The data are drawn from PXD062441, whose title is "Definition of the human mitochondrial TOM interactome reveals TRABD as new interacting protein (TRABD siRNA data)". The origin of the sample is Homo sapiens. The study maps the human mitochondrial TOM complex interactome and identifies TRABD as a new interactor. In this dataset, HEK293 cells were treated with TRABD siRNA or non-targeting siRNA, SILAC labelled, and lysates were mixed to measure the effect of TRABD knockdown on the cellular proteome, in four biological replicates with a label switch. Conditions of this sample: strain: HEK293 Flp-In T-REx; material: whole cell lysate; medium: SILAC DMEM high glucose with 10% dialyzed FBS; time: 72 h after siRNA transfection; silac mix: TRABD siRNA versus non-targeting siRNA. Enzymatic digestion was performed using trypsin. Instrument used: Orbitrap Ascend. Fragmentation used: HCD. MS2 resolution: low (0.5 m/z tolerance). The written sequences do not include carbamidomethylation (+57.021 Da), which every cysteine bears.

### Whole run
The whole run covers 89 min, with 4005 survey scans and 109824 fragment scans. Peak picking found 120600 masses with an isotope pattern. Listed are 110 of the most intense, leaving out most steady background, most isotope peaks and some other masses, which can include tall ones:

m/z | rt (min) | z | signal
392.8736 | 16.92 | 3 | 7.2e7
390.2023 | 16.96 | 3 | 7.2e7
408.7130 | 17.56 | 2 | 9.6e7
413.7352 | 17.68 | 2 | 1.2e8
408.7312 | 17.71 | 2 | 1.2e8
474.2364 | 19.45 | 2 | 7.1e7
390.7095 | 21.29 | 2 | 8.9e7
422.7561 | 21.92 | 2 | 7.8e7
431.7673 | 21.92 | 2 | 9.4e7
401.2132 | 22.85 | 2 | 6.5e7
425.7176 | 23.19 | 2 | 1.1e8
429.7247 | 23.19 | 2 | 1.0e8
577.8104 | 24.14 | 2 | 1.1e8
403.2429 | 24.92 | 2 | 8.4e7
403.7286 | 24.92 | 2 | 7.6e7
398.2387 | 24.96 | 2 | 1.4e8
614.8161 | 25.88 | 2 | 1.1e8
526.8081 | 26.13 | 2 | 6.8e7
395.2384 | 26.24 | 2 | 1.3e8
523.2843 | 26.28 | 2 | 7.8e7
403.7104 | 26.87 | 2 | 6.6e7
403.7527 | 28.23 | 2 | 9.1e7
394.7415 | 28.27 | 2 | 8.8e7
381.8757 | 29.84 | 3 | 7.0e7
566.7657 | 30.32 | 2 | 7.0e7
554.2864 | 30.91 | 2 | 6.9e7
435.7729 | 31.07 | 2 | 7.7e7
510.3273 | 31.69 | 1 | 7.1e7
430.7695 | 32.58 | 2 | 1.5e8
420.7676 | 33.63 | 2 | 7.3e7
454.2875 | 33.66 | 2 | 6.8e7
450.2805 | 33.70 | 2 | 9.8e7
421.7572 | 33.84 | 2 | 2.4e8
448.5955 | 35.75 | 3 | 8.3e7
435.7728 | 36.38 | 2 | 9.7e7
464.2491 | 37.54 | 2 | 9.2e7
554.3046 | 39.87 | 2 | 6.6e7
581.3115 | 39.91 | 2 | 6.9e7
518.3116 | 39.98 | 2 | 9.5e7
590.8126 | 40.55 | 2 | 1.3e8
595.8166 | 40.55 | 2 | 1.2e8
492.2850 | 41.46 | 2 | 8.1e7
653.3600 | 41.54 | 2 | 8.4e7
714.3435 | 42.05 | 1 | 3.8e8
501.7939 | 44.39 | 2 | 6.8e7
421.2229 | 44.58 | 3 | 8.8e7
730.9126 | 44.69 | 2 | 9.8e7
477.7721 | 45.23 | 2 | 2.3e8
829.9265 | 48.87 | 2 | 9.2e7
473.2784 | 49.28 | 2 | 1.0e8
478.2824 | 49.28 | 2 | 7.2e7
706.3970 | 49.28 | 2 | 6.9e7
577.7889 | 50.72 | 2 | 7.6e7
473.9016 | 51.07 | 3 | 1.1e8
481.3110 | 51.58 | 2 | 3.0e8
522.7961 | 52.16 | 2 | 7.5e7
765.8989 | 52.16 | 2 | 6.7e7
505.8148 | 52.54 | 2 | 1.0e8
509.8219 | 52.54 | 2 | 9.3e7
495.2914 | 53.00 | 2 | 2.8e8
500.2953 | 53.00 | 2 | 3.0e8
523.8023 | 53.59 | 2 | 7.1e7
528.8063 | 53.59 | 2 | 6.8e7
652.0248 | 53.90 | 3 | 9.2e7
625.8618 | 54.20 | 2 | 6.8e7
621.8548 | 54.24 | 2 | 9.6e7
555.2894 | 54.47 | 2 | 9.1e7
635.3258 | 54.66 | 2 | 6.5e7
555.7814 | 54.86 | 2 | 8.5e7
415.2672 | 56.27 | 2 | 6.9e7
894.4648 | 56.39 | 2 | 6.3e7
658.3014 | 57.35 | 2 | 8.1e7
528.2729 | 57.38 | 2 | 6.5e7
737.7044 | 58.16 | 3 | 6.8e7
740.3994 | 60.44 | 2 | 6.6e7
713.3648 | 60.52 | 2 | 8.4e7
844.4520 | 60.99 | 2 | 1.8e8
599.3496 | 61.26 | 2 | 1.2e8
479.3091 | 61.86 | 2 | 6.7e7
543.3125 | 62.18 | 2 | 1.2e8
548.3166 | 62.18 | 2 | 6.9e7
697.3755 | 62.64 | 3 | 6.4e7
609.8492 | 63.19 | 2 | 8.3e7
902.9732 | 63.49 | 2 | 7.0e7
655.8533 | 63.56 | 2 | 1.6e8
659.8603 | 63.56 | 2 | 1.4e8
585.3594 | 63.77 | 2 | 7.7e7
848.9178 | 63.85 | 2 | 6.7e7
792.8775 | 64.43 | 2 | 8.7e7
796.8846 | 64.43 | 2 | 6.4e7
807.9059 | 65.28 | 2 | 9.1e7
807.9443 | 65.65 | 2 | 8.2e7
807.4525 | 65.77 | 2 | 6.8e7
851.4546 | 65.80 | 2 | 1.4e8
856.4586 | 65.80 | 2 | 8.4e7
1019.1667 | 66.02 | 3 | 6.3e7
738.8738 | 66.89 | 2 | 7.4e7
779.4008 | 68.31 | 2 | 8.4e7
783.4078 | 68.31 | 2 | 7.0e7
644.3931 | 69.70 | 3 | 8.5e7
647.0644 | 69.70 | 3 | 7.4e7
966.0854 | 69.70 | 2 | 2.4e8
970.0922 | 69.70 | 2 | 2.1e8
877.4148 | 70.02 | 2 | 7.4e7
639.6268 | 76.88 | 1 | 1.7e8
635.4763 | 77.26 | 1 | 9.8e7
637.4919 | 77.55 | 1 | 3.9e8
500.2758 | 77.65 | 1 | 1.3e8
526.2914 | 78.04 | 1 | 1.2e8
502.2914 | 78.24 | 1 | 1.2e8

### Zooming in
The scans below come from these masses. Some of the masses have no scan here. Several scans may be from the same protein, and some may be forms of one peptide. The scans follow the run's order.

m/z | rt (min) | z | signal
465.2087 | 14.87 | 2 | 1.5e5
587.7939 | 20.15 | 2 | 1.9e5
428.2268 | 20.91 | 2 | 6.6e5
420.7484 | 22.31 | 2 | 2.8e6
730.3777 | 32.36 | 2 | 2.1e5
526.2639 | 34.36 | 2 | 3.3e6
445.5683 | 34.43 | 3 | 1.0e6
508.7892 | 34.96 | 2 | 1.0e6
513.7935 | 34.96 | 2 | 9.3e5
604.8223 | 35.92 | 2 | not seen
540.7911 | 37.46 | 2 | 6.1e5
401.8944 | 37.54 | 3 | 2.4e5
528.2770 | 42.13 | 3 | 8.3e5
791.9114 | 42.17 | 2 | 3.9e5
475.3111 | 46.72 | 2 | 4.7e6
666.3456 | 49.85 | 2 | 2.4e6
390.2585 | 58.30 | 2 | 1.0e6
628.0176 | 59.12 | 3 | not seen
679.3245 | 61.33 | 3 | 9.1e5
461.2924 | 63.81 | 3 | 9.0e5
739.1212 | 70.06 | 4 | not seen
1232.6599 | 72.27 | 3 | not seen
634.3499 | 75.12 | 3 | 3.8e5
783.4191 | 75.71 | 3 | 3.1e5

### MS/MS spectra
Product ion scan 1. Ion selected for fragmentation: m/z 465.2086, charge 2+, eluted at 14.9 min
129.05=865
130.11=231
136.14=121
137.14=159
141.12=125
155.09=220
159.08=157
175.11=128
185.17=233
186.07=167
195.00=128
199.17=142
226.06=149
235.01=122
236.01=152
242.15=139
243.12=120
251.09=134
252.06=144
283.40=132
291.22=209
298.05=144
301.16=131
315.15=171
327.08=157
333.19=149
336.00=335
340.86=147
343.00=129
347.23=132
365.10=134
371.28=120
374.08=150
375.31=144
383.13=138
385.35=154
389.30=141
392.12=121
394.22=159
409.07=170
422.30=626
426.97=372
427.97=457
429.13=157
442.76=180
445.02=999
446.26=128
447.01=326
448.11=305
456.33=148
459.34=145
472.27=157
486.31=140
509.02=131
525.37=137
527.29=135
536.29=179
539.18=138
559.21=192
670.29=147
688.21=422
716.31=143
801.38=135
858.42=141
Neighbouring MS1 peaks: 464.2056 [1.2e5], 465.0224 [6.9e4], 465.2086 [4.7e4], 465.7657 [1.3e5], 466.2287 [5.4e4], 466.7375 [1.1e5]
Explained peaks: 155.09 -> y1 +K[+8.0142], 315.15 -> y2 +C, 559.21 -> y4 +DE, 688.21 -> y5 +E, 801.38 -> y6 +L, 858.42 -> y7 +G, 129.05 -> b2 +AG, 242.15 -> b3 +L, 137.14 -> y1-H2O, 670.29 -> y5-H2O, 456.33 -> p-H2O++
Top hit: AGLEDECK[+8.0142] 99%
Protein: Transport and Golgi organization protein 1 homolog (MIA3, Q5JRA6)

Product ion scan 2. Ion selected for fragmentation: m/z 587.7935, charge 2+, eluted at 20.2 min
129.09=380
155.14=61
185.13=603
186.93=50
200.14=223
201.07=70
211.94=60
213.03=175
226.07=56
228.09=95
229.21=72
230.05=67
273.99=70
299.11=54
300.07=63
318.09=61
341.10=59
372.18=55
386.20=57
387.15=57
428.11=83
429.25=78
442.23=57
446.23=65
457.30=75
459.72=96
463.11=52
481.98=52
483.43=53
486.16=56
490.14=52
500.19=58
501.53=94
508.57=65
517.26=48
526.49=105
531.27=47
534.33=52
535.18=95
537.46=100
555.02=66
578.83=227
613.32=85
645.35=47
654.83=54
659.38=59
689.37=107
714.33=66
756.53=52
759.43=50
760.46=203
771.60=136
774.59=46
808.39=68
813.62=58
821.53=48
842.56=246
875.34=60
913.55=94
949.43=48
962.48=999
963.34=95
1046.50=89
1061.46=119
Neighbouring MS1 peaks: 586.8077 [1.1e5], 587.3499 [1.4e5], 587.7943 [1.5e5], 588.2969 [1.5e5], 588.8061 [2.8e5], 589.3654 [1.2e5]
Explained peaks: 155.14 -> y1 +K[+8.0142], 318.09 -> y2 +Y, 446.23 -> y3 +Q, 689.37 -> y5 +NE, 760.46 -> y6 +A, 875.34 -> y7 +D, 962.48 -> y8 +S, 1061.46 -> y9 +V, 531.27 -> y9++, 213.03 -> b2 +LV, 486.16 -> b5 +SDA, 185.13 -> a2, 578.83 -> p-H2O++, 963.34 -> y8 13C
Top hit: LVSDANEQYK[+8.0142] 99%
Protein: Microtubule-actin cross-linking factor 1, isoforms 1/2/3/4/5 (MACF1, Q9UPN3)

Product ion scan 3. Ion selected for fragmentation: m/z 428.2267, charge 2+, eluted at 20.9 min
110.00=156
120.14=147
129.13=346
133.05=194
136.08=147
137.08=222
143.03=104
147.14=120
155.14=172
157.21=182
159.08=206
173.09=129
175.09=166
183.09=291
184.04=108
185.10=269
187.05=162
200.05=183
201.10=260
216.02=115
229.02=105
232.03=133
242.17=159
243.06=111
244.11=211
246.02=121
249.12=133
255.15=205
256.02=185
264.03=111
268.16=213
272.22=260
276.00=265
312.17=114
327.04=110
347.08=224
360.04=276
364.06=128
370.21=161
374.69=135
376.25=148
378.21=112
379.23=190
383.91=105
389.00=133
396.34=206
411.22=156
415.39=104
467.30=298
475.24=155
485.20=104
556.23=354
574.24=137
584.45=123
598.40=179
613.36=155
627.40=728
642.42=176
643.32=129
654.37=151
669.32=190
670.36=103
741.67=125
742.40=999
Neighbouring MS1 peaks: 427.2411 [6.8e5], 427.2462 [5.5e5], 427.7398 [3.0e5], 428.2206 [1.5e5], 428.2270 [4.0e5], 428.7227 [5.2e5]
Explained peaks: 155.14 -> y1 +K[+8.0142], 268.16 -> y2 +L, 396.34 -> y3 +Q, 467.30 -> y4 +A, 627.40 -> y5 +C, 742.40 -> y6 +D, 379.23 -> y3-NH3, 201.10 -> a2
Top hit: LDCAQLK[+8.0142] 99%
Protein: 2',3'-cyclic-nucleotide 3'-phosphodiesterase (CNP, P09543)

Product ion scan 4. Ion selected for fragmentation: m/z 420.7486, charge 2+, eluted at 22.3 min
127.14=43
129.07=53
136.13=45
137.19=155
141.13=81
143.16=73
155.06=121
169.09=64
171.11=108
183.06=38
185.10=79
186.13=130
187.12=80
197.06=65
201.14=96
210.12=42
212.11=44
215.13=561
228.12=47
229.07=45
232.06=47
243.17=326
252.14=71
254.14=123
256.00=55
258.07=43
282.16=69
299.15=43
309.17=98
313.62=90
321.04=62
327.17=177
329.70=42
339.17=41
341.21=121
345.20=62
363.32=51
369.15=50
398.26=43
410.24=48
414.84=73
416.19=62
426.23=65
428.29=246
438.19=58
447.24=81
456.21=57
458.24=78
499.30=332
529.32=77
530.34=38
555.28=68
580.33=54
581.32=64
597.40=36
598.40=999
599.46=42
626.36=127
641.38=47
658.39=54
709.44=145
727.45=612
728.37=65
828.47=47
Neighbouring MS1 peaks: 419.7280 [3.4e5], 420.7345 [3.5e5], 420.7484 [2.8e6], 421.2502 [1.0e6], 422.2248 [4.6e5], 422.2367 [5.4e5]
Explained peaks: 155.06 -> y1 +K[+8.0142], 254.14 -> y2 +V, 341.21 -> y3 +S, 428.29 -> y4 +S, 499.30 -> y5 +A, 598.40 -> y6 +V, 727.45 -> y7 +E, 243.17 -> b2 +IE, 137.19 -> y1-H2O, 410.24 -> y4-H2O, 580.33 -> y6-H2O, 581.32 -> y6-NH3, 709.44 -> y7-H2O, 215.13 -> a2, 658.39 -> a7, 599.46 -> y6 13C, 728.37 -> y7 13C
Top hit: IEVASSVK[+8.0142] 99%
Protein: Sarcoplasmic/endoplasmic reticulum calcium ATPase 2 (ATP2A2, P16615)

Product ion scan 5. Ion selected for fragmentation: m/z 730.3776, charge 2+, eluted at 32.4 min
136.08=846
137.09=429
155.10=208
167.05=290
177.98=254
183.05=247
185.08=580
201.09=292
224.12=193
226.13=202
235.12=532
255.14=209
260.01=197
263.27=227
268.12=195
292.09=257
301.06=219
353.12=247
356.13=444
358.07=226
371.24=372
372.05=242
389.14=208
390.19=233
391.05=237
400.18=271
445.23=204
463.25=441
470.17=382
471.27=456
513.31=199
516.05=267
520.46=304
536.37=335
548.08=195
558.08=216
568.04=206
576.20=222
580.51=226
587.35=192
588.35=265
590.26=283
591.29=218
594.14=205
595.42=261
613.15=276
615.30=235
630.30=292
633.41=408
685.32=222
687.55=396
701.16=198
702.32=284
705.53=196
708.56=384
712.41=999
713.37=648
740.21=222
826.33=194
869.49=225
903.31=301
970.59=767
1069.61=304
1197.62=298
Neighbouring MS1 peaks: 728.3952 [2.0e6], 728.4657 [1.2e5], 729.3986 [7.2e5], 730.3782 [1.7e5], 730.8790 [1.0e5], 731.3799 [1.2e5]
Explained peaks: 155.10 -> y1 +K[+8.0142], 371.24 -> y3 +SE, 740.21 -> y6 +QQI, 869.49 -> y7 +E, 970.59 -> y8 +T, 1069.61 -> y9 +V, 1197.62 -> y10 +Q, 263.27 -> b2 +VY, 391.05 -> b3 +Q, 595.42 -> y5-NH3, 702.32 -> b6-H2O, 235.12 -> a2, 136.08 -> imm Y
Top hit: VYQVTEQQISEK[+8.0142] 99%
Protein: Transport and Golgi organization protein 1 homolog (MIA3, Q5JRA6)

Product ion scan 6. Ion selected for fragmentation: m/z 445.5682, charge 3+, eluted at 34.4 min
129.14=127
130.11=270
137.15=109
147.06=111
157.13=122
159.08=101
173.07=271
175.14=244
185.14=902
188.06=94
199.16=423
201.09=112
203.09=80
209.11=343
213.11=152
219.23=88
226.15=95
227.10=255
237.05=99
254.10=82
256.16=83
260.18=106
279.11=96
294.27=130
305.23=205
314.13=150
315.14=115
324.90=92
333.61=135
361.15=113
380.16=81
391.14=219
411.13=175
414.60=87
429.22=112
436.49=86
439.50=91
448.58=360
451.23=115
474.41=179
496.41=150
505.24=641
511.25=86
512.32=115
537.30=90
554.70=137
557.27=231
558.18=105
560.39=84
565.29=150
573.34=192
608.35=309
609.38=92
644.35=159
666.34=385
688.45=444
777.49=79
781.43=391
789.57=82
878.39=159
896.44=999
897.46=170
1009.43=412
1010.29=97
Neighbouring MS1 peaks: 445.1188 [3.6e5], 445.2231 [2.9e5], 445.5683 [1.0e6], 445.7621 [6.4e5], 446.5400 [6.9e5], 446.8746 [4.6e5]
Explained peaks: 185.14 -> y1 +R[+10.0083], 314.13 -> y2 +E, 451.23 -> y3 +H, 226.15 -> y3++, 565.29 -> y4 +N, 666.34 -> y5 +T, 333.61 -> y5++, 781.43 -> y6 +D, 391.14 -> y6++, 896.44 -> y7 +D, 448.58 -> y7++, 1009.43 -> y8 +L, 505.24 -> y8++, 554.70 -> y9++ +V, 227.10 -> b2 +IL, 511.25 -> b9++, 878.39 -> y7-H2O, 209.11 -> b2-H2O, 199.16 -> a2, 897.46 -> y7 13C, 1010.29 -> y8 13C
Top hit: ILVLDDTNHER[+10.0083] 99%
Protein: 2',3'-cyclic-nucleotide 3'-phosphodiesterase (CNP, P09543)

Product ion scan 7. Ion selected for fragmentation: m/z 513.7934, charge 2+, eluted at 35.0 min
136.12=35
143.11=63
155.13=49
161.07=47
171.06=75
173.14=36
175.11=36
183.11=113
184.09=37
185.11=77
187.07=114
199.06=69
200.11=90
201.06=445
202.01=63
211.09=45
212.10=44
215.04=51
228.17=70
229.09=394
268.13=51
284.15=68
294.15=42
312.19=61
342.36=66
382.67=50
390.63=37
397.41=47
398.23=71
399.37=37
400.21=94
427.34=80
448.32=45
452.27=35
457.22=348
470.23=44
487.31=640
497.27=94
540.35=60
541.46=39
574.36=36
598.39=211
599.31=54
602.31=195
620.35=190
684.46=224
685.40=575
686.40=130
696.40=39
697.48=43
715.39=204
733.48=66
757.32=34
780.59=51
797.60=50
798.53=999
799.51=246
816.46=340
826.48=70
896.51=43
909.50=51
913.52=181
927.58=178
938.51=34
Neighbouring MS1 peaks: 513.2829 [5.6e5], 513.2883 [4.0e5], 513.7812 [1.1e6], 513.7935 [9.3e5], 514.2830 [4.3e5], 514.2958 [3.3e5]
Explained peaks: 185.11 -> y1 +R[+10.0083], 284.15 -> y2 +V, 398.23 -> y3 +N, 497.27 -> y4 +V, 598.39 -> y5 +T, 685.40 -> y6 +S, 798.53 -> y7 +L, 400.21 -> y7++, 927.58 -> y8 +E, 229.09 -> b2 +VE, 909.50 -> y8-H2O, 211.09 -> b2-H2O, 201.06 -> a2, 715.39 -> a7, 599.31 -> y5 13C, 686.40 -> y6 13C, 799.51 -> y7 13C
Top hit: VELSTVNVR[+10.0083] 99%
Protein: Small ribosomal subunit protein mS31 (MRPS31, Q92665)

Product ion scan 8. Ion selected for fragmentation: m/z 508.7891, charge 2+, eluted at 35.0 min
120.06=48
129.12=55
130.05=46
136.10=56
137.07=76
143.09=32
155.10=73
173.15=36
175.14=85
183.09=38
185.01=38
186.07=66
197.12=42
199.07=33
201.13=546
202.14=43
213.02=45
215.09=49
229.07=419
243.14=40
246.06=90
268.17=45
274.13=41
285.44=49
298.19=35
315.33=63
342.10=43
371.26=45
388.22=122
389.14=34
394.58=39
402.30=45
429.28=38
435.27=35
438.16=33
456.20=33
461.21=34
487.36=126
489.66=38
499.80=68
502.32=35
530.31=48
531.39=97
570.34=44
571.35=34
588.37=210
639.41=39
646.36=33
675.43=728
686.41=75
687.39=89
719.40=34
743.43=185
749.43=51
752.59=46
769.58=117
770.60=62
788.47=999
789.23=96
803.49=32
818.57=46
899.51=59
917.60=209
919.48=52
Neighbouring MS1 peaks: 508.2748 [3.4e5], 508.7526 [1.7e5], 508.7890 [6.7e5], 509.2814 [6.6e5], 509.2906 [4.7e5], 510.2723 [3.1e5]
Relative to scan 7, this peptide measures about 10.01 Da lighter. Shared peaks include scan 7's b2. Shifted by that mass: that scan's y1 to 175.14, y2 to 274.13, y3 to 388.22, y4 to 487.36, y5 to 588.37.
Explained peaks: 175.14 -> y1 +R, 274.13 -> y2 +V, 388.22 -> y3 +N, 487.36 -> y4 +V, 588.37 -> y5 +T, 675.43 -> y6 +S, 788.47 -> y7 +L, 917.60 -> y8 +E, 229.07 -> b2 +VE, 429.28 -> b4 +LS, 530.31 -> b5 +T, 743.43 -> b7 +VN, 371.26 -> y3-NH3, 570.34 -> y5-H2O, 899.51 -> y8-H2O, 201.13 -> a2, 502.32 -> a5, 389.14 -> y3 13C
Top hit: VELSTVNVR 99%
Protein: Small ribosomal subunit protein mS31 (MRPS31, Q92665)

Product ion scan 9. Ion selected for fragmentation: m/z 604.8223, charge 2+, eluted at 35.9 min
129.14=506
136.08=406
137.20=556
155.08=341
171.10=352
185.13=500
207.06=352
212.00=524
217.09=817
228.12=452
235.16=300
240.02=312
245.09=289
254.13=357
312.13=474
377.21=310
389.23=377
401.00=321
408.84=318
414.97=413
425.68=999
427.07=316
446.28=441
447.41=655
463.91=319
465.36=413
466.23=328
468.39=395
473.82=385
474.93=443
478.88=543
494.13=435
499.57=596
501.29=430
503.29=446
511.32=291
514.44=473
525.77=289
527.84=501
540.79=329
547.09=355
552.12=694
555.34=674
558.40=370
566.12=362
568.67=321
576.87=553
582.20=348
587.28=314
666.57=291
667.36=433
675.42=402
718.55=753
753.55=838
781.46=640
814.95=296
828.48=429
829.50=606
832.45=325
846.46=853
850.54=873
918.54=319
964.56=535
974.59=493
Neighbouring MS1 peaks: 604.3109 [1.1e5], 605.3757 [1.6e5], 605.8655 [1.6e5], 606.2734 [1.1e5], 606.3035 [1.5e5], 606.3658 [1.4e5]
Explained peaks: 155.08 -> y1 +K[+8.0142], 254.13 -> y2 +V, 468.39 -> y4 +TI, 555.34 -> y5 +S, 718.55 -> y6 +Y, 846.46 -> y7 +Q, 974.59 -> y8 +Q, 235.16 -> b2 +FS, 217.09 -> b2-H2O, 207.06 -> a2, 136.08 -> imm Y
Top hit: FSQQYSTIVK[+8.0142] 99%
Protein: Microtubule-actin cross-linking factor 1, isoforms 1/2/3/4/5 (MACF1, Q9UPN3)

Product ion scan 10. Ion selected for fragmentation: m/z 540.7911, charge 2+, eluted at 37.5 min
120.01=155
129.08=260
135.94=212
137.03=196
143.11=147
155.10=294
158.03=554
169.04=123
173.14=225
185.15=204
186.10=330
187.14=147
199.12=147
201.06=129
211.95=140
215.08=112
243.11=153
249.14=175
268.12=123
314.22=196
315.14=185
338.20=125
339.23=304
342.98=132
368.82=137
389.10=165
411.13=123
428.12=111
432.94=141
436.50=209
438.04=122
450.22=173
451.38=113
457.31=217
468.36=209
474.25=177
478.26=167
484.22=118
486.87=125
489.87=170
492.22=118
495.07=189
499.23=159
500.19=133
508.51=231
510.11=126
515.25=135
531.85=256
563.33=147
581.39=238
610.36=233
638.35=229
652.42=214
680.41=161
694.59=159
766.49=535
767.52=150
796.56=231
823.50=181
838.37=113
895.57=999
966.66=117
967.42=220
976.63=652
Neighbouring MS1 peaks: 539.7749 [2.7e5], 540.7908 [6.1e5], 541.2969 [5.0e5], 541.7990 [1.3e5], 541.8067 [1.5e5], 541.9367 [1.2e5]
Explained peaks: 155.10 -> y1 +K[+8.0142], 268.12 -> y2 +L, 339.23 -> y3 +A, 468.36 -> y4 +E, 581.39 -> y5 +I, 652.42 -> y6 +A, 766.49 -> y7 +N, 895.57 -> y8 +E, 966.66 -> y9 +A, 186.10 -> b2 +NA, 315.14 -> b3 +E, 169.04 -> b2-NH3, 411.13 -> b4-H2O, 158.03 -> a2, 531.85 -> p-H2O++, 767.52 -> y7 13C
Top hit: NAENAIEALK[+8.0142] 99%
Protein: Sarcoplasmic/endoplasmic reticulum calcium ATPase 2 (ATP2A2, P16615) (or a close relative)

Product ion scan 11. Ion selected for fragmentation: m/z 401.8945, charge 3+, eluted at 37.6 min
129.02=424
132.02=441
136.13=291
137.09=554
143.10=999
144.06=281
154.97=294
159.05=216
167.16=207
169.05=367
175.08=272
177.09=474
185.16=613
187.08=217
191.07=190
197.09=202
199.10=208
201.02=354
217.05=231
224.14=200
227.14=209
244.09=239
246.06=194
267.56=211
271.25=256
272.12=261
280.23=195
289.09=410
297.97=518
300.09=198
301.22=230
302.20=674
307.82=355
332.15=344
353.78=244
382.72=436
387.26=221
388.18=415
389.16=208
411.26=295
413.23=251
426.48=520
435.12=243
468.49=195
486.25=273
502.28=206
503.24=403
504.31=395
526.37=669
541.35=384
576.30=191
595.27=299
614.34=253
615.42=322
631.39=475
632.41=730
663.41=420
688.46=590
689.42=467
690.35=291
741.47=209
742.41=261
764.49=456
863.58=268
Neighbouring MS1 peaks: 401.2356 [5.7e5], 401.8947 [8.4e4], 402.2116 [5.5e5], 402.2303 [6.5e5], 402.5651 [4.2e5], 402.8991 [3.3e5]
Explained peaks: 185.16 -> y1 +R[+10.0083], 411.26 -> y3 +LL, 526.37 -> y4 +D, 663.41 -> y5 +H, 332.15 -> y5++, 764.49 -> y6 +T, 382.72 -> y6++, 863.58 -> y7 +V, 541.35 -> b6, 271.25 -> b6++, 167.16 -> y1-H2O, 280.23 -> y2-H2O, 224.14 -> b3-H2O
Top hit: GSPVVTHDLLR[+10.0083] 99%
Protein: E3 ubiquitin-protein ligase HECTD1 (HECTD1, Q9ULT8)

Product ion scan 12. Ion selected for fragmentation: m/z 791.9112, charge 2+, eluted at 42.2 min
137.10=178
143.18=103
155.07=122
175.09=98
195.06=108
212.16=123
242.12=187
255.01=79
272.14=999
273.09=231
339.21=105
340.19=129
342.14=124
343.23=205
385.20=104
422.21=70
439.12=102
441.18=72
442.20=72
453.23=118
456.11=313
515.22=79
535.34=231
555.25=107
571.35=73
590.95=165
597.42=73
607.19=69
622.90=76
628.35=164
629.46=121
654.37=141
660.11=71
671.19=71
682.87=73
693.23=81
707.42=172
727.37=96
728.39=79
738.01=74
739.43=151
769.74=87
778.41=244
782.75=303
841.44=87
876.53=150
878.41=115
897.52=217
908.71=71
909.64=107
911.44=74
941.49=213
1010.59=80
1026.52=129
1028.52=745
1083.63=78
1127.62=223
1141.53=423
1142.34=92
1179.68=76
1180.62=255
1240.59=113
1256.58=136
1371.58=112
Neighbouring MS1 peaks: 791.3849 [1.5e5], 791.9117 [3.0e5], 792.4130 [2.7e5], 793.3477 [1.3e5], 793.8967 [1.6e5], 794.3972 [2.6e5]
Explained peaks: 155.07 -> y1 +K[+8.0142], 242.12 -> y2 +S, 343.23 -> y3 +T, 597.42 -> b5, 654.37 -> b6 +G, 897.52 -> b8 +QD, 1026.52 -> b9 +E, 1141.53 -> b10 +D, 571.35 -> b10++, 1240.59 -> b11 +V, 137.10 -> y1-H2O, 911.44 -> y8-H2O, 422.21 -> a4, 782.75 -> p-H2O++, 1142.34 -> b10 13C
Top hit: R[+10.0083]IGIFGQDEDVTSK[+8.0142] 99%
Protein: Sarcoplasmic/endoplasmic reticulum calcium ATPase 2 (ATP2A2, P16615)

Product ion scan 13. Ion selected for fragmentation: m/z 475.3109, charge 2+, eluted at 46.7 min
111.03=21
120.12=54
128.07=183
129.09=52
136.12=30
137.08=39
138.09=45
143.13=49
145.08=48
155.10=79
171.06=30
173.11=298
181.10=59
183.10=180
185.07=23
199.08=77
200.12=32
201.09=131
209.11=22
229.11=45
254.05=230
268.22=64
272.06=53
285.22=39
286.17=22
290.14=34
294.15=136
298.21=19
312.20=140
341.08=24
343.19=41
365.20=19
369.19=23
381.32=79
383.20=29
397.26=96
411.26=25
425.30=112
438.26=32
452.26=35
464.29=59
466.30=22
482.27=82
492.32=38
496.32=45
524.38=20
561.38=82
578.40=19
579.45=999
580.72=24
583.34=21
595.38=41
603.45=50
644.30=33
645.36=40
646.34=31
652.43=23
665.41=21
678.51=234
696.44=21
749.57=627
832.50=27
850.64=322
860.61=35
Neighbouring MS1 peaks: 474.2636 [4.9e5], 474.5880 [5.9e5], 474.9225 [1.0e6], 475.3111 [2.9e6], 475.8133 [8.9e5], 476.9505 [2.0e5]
Explained peaks: 155.10 -> y1 +K[+8.0142], 268.22 -> y2 +L, 381.32 -> y3 +L, 482.27 -> y4 +T, 579.45 -> y5 +P, 678.51 -> y6 +V, 749.57 -> y7 +A, 850.64 -> y8 +T, 201.09 -> b2 +VT, 137.08 -> y1-H2O, 138.09 -> y1-NH3, 464.29 -> y4-H2O, 561.38 -> y5-H2O, 832.50 -> y8-H2O, 183.10 -> b2-H2O, 254.05 -> b3-H2O, 173.11 -> a2
Top hit: VTAVPTLLK[+8.0142] 99%
Protein: Thioredoxin domain-containing protein 17 (TXNDC17, Q9BRA2)

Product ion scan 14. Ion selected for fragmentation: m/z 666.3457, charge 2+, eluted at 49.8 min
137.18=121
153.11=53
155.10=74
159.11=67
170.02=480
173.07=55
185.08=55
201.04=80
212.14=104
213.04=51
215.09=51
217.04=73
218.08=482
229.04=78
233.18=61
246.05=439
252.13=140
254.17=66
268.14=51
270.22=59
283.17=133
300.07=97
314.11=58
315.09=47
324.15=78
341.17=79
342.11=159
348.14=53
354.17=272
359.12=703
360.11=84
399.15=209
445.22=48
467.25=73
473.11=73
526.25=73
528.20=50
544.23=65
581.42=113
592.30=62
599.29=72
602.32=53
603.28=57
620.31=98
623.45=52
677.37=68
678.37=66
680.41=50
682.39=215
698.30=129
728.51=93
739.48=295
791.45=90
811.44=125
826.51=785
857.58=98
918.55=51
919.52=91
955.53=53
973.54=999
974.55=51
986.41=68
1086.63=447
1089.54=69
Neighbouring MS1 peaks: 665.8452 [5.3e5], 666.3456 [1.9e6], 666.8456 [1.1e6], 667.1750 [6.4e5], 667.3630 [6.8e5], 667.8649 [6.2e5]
Explained peaks: 155.10 -> y1 +K[+8.0142], 212.14 -> y2 +G, 283.17 -> y3 +A, 354.17 -> y4 +A, 467.25 -> y5 +I, 581.42 -> y6 +N, 682.39 -> y7 +T, 739.48 -> y8 +G, 826.51 -> y9 +S, 973.54 -> y10 +F, 1086.63 -> y11 +L, 246.05 -> b2 +NM, 359.12 -> b3 +L, 137.18 -> y1-H2O, 955.53 -> y10-H2O, 229.04 -> b2-NH3, 341.17 -> b3-H2O, 342.11 -> b3-NH3, 218.08 -> a2, 360.11 -> b3 13C, 974.55 -> y10 13C
Top hit: NMLFSGTNIAAGK[+8.0142] 99%
Protein: Sarcoplasmic/endoplasmic reticulum calcium ATPase 2 (ATP2A2, P16615) (or a close relative)

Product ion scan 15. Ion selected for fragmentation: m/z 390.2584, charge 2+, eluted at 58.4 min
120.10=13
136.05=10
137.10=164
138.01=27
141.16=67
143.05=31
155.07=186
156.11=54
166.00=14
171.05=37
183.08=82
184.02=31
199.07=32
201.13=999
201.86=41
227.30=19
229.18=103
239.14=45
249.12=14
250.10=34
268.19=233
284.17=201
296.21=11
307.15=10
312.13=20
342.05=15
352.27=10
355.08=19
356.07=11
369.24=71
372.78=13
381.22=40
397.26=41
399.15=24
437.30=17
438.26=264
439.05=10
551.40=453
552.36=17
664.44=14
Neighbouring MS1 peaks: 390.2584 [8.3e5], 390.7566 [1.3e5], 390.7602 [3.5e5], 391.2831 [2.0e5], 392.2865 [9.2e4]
Explained peaks: 155.07 -> y1 +K[+8.0142], 268.19 -> y2 +I, 438.26 -> y4 +GI, 551.40 -> y5 +L, 229.18 -> b2 +DL, 399.15 -> b4 +LG, 137.10 -> y1-H2O, 250.10 -> y2-H2O, 201.13 -> a2, 552.36 -> y5 13C
Top hit: DLLGIIK[+8.0142] 98%
Protein: Small ribosomal subunit protein mS31 (MRPS31, Q92665) (or a close relative)

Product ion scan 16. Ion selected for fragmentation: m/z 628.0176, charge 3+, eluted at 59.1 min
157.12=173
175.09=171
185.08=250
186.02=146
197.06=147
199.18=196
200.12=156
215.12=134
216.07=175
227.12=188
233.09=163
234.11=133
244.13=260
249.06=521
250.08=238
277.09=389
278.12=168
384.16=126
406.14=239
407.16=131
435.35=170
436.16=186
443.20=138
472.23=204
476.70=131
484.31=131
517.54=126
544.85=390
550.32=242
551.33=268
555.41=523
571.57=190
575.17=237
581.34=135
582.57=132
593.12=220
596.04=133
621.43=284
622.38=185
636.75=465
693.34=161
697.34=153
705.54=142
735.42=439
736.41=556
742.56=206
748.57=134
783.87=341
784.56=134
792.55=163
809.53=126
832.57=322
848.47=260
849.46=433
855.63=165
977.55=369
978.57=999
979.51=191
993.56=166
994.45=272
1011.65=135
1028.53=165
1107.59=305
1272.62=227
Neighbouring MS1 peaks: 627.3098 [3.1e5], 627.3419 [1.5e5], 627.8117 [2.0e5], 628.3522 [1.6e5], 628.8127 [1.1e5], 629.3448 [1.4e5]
Explained peaks: 555.41 -> y4, 544.85 -> y9++, 1272.62 -> y11 +PS, 636.75 -> y11++, 693.34 -> y12++ +L, 596.04 -> b12++, 157.12 -> a2, 185.08 -> y1 or b2, 783.87 -> b15-H2O++ or y14-H2O++, 849.46 -> y15++ or b16++
Top hit: ALIAQLPSPAIDHEQLR[+10.0083] 55%
Protein: Microtubule-actin cross-linking factor 1, isoforms 1/2/3/4/5 (MACF1, Q9UPN3), if the peptide is right

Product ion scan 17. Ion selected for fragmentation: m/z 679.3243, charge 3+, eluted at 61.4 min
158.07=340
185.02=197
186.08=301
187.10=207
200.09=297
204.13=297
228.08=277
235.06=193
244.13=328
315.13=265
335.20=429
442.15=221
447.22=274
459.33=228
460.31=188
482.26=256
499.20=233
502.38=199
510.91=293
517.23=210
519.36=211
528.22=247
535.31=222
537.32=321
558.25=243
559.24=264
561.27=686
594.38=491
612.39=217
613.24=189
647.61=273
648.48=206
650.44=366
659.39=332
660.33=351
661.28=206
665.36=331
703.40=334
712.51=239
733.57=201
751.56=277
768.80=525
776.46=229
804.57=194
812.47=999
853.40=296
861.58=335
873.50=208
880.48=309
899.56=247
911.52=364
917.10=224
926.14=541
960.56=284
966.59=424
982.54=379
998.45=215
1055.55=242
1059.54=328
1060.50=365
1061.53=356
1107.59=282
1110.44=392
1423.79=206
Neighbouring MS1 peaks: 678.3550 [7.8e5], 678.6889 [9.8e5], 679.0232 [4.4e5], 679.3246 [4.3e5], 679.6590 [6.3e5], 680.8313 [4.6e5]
Against scan 10, the neutral mass is about 955.38 Da heavier. Shared peaks include scan 10's b2 and b3. Shifted by that mass: that scan's y1 to 1110.44 (y9 here), y4 to 1423.79 (y12 here).
Explained peaks: 204.13 -> y2 +GK, 335.20 -> y3 +M, 561.27 -> y5 +PE, 853.40 -> y7 +YE, 982.54 -> y8 +E, 1110.44 -> y9 +K, 612.39 -> y10++ +L, 1423.79 -> y12 +EA, 712.51 -> y12++, 768.80 -> y13++ +I, 804.57 -> y14++ +A, 861.58 -> y15++ +N, 926.14 -> y16++ +E, 186.08 -> b2 +NA, 315.13 -> b3 +E, 528.22 -> b10++, 447.22 -> y4-NH3, 482.26 -> b5-H2O, 158.07 -> a2, 917.10 -> b16++ or y16-H2O++
Top hit: NAENAIEALKEYEPEMGK 99%
Protein: Sarcoplasmic/endoplasmic reticulum calcium ATPase 2 (ATP2A2, P16615) (or a close relative)

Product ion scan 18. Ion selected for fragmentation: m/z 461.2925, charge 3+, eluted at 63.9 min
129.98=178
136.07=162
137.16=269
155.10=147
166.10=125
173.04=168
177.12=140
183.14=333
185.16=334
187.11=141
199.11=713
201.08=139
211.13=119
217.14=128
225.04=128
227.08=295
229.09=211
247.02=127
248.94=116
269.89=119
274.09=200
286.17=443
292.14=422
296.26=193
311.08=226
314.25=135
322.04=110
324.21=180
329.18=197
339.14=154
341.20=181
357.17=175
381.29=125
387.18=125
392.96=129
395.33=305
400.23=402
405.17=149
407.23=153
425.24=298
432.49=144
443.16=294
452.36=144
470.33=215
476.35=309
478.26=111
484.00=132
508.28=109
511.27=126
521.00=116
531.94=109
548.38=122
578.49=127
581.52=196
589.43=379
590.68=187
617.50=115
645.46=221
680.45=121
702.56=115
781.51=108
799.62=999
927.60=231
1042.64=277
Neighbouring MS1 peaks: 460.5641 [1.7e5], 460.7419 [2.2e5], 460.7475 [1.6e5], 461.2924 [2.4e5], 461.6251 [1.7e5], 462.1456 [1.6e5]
Explained peaks: 155.10 -> y1 +K[+8.0142], 292.14 -> y2 +H, 405.17 -> y3 +I, 476.35 -> y4 +A, 589.43 -> y5 +I, 702.56 -> y6 +L, 799.62 -> y7 +P, 400.23 -> y7++, 927.60 -> y9 +GA, 1042.64 -> y10 +D, 578.49 -> y11++ +L, 680.45 -> b7, 341.20 -> b7++, 137.16 -> y1-H2O, 199.11 -> a2
Top hit: LLLDGAPLIAIHK[+8.0142] 99%
Protein: Haloacid dehalogenase-like hydrolase domain-containing protein 2 (HDHD2, Q9H0R4)

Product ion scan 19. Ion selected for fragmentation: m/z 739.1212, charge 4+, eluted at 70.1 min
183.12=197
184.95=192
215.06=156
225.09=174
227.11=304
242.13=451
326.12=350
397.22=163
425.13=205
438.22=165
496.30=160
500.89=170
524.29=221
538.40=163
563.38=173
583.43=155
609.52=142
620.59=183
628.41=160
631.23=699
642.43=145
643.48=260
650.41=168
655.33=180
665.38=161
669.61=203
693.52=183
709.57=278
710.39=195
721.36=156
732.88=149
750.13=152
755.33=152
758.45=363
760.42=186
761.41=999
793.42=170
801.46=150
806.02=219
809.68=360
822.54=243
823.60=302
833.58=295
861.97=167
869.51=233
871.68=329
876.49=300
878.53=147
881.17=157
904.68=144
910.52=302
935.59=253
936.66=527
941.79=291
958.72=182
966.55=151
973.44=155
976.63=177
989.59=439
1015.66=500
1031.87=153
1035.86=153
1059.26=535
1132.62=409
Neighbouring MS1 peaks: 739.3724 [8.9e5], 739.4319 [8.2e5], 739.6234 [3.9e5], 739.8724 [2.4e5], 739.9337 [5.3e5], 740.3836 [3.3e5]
Explained peaks: 761.41 -> y7, 876.49 -> y8 +D, 989.59 -> y9 +L, 620.59 -> y11++ +HL, 910.52 -> y16++, 1015.66 -> y18++ +PI, 1059.26 -> y19++ +S, 1132.62 -> y20++ +F, 793.42 -> b21+++, 438.22 -> b4-H2O, 242.13 -> y2 or b2
Top hit: IQVDAYFSPIHSQLDHLLDPSSFTGR[+10.0083] 99%
Protein: Adenylosuccinate lyase (ADSL, P30566)

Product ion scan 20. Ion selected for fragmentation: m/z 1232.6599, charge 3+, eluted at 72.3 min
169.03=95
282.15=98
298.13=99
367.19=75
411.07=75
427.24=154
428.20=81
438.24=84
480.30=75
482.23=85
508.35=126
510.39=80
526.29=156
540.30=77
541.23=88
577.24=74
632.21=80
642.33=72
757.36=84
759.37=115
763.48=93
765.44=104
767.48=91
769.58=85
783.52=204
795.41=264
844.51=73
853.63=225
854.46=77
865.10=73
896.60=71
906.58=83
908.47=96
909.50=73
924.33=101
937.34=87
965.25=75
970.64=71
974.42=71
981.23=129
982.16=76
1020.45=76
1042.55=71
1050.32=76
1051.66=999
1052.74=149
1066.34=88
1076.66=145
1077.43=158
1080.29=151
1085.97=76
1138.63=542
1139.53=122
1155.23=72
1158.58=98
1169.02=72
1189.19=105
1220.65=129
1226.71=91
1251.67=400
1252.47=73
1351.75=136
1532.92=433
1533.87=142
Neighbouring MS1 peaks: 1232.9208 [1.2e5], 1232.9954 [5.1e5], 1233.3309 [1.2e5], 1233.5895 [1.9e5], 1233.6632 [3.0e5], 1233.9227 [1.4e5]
Explained peaks: no assignments
Top hit: unknown

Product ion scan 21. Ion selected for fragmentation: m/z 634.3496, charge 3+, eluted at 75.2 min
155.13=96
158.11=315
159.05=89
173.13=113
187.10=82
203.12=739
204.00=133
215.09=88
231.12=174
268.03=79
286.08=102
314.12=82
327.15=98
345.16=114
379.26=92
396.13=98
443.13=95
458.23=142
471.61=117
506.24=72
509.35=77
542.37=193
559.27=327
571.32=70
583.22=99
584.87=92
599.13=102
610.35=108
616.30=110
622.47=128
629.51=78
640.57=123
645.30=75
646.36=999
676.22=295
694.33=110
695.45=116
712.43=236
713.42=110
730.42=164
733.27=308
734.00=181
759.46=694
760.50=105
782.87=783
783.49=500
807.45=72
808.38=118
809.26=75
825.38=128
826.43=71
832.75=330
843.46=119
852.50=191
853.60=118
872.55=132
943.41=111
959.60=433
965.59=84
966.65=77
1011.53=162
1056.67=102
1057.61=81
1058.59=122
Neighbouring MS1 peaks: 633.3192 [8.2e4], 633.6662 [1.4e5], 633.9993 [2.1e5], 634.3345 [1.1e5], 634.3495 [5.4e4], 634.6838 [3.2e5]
Explained peaks: 345.16 -> y2 +CR[+10.0083], 458.23 -> y3 +L, 559.27 -> y4 +T, 646.36 -> y5 +S, 759.46 -> y6 +L, 872.55 -> y7 +L, 959.60 -> y8 +S, 1058.59 -> y9 +V, 158.11 -> b3++ +LSN, 443.13 -> b4 +Q, 542.37 -> b5 +V, 629.51 -> b6 +S, 730.42 -> b7 +T, 843.46 -> b8 +I, 327.15 -> y2-H2O, 712.43 -> b7-H2O, 506.24 -> b10-H2O++, 173.13 -> a2 or y2++, 760.50 -> y6 13C
Top hit: LSNQVSTIVSLLSTLCR[+10.0083] 99%
Protein: E3 ubiquitin-protein ligase HECTD1 (HECTD1, Q9ULT8)

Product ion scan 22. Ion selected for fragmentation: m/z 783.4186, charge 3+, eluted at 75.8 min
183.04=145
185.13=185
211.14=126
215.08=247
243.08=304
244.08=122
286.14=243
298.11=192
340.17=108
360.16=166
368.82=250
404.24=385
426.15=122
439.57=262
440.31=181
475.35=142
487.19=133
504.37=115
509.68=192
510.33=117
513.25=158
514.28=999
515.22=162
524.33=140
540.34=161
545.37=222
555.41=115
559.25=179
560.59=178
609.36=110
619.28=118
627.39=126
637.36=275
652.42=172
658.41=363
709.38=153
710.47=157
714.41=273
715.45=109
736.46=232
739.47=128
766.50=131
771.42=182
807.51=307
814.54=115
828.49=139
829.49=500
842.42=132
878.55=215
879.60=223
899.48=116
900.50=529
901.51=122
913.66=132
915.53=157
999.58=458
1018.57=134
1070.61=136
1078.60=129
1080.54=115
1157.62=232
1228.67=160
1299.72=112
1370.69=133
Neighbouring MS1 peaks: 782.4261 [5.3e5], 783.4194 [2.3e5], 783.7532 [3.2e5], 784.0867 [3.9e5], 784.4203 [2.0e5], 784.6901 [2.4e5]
Explained peaks: 514.28 -> y4, 627.39 -> y5 +L, 714.41 -> y6 +S, 829.49 -> y7 +D, 900.50 -> y8 +A, 999.58 -> y9 +V, 1070.61 -> y10 +A, 1157.62 -> y11 +S, 1228.67 -> y12 +A, 1299.72 -> y13 +A, 1370.69 -> y14 +A, 243.08 -> b2 +IE, 340.17 -> b3 +P, 540.34 -> b5 +LS, 637.36 -> b6 +P, 766.50 -> b7 +E, 879.60 -> b8 +L, 619.28 -> b6-H2O, 215.08 -> a2, 609.36 -> y5-H2O or a6, 515.22 -> y4 13C, 715.45 -> y6 13C, 901.51 -> y8 13C
Top hit: IEPLSPELVAAASAVADSLPFDK[+8.0142] 99%
Protein: Small ribosomal subunit protein mS31 (MRPS31, Q92665)

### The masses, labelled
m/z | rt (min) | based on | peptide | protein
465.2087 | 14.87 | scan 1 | AGLEDECK[+8.0142] | MIA3
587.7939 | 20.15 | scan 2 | LVSDANEQYK[+8.0142] | MACF1
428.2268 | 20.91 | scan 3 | LDCAQLK[+8.0142] | CNP
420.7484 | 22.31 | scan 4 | IEVASSVK[+8.0142] | ATP2A2
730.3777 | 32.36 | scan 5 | VYQVTEQQISEK[+8.0142] | MIA3
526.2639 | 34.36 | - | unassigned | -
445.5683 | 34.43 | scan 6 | ILVLDDTNHER[+10.0083] | CNP
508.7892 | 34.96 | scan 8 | VELSTVNVR | MRPS31
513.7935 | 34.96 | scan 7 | VELSTVNVR[+10.0083] | MRPS31
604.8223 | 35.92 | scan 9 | FSQQYSTIVK[+8.0142] | MACF1
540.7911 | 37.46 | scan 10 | NAENAIEALK[+8.0142] | ATP2A2 (or a close relative)
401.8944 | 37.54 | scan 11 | GSPVVTHDLLR[+10.0083] | HECTD1
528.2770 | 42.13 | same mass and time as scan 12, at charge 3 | R[+10.0083]IGIFGQDEDVTSK[+8.0142] | ATP2A2
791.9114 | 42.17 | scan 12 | R[+10.0083]IGIFGQDEDVTSK[+8.0142] | ATP2A2
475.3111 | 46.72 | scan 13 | VTAVPTLLK[+8.0142] | TXNDC17
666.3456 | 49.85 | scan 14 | NMLFSGTNIAAGK[+8.0142] | ATP2A2 (or a close relative)
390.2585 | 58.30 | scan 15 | DLLGIIK[+8.0142] | MRPS31 (or a close relative)
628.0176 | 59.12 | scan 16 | ALIAQLPSPAIDHEQLR[+10.0083] (uncertain) | MACF1, if the peptide is right
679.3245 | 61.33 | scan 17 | NAENAIEALKEYEPEMGK | ATP2A2 (or a close relative)
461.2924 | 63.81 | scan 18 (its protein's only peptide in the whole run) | LLLDGAPLIAIHK[+8.0142] | HDHD2 (rests on one peptide)
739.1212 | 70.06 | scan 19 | IQVDAYFSPIHSQLDHLLDPSSFTGR[+10.0083] | ADSL
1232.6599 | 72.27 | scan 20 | unassigned | -
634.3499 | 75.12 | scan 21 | LSNQVSTIVSLLSTLCR[+10.0083] | HECTD1
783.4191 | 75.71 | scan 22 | IEPLSPELVAAASAVADSLPFDK[+8.0142] | MRPS31

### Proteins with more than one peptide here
- Scans 1 and 5: 2 peptides of Transport and Golgi organization protein 1 homolog (MIA3, Q5JRA6). These scans cover residues 1208-1219 and 1507-1514 of its 1907 residues.
- Scans 2 and 9: 2 peptides of Microtubule-actin cross-linking factor 1, isoforms 1/2/3/4/5 (MACF1, Q9UPN3). These scans cover residues 1339-1348 and 5644-5653 of its 7388 residues. Scan 16 may belong here too.
- Scans 3 and 6: 2 peptides of 2',3'-cyclic-nucleotide 3'-phosphodiesterase (CNP, P09543). These scans cover residues 118-128 and 156-162 of its 421 residues.
- Scans 4, 10, 12, 14 and 17: 5 peptides of Sarcoplasmic/endoplasmic reticulum calcium ATPase 2 (ATP2A2, P16615). These scans cover residues 111-128, 206-218, 604-611 and 637-650 of its 1042 residues. 3 of the peptides could also come from a close relative.
- Scans 7, 8, 15 and 22: 3 peptides of Small ribosomal subunit protein mS31 (MRPS31, Q92665). These scans cover residues 98-104, 108-116 and 148-170 of its 395 residues. 1 of the peptides could also come from a close relative.
- Scans 11 and 21: 2 peptides of E3 ubiquitin-protein ligase HECTD1 (HECTD1, Q9ULT8). These scans cover residues 272-299 of its 2610 residues.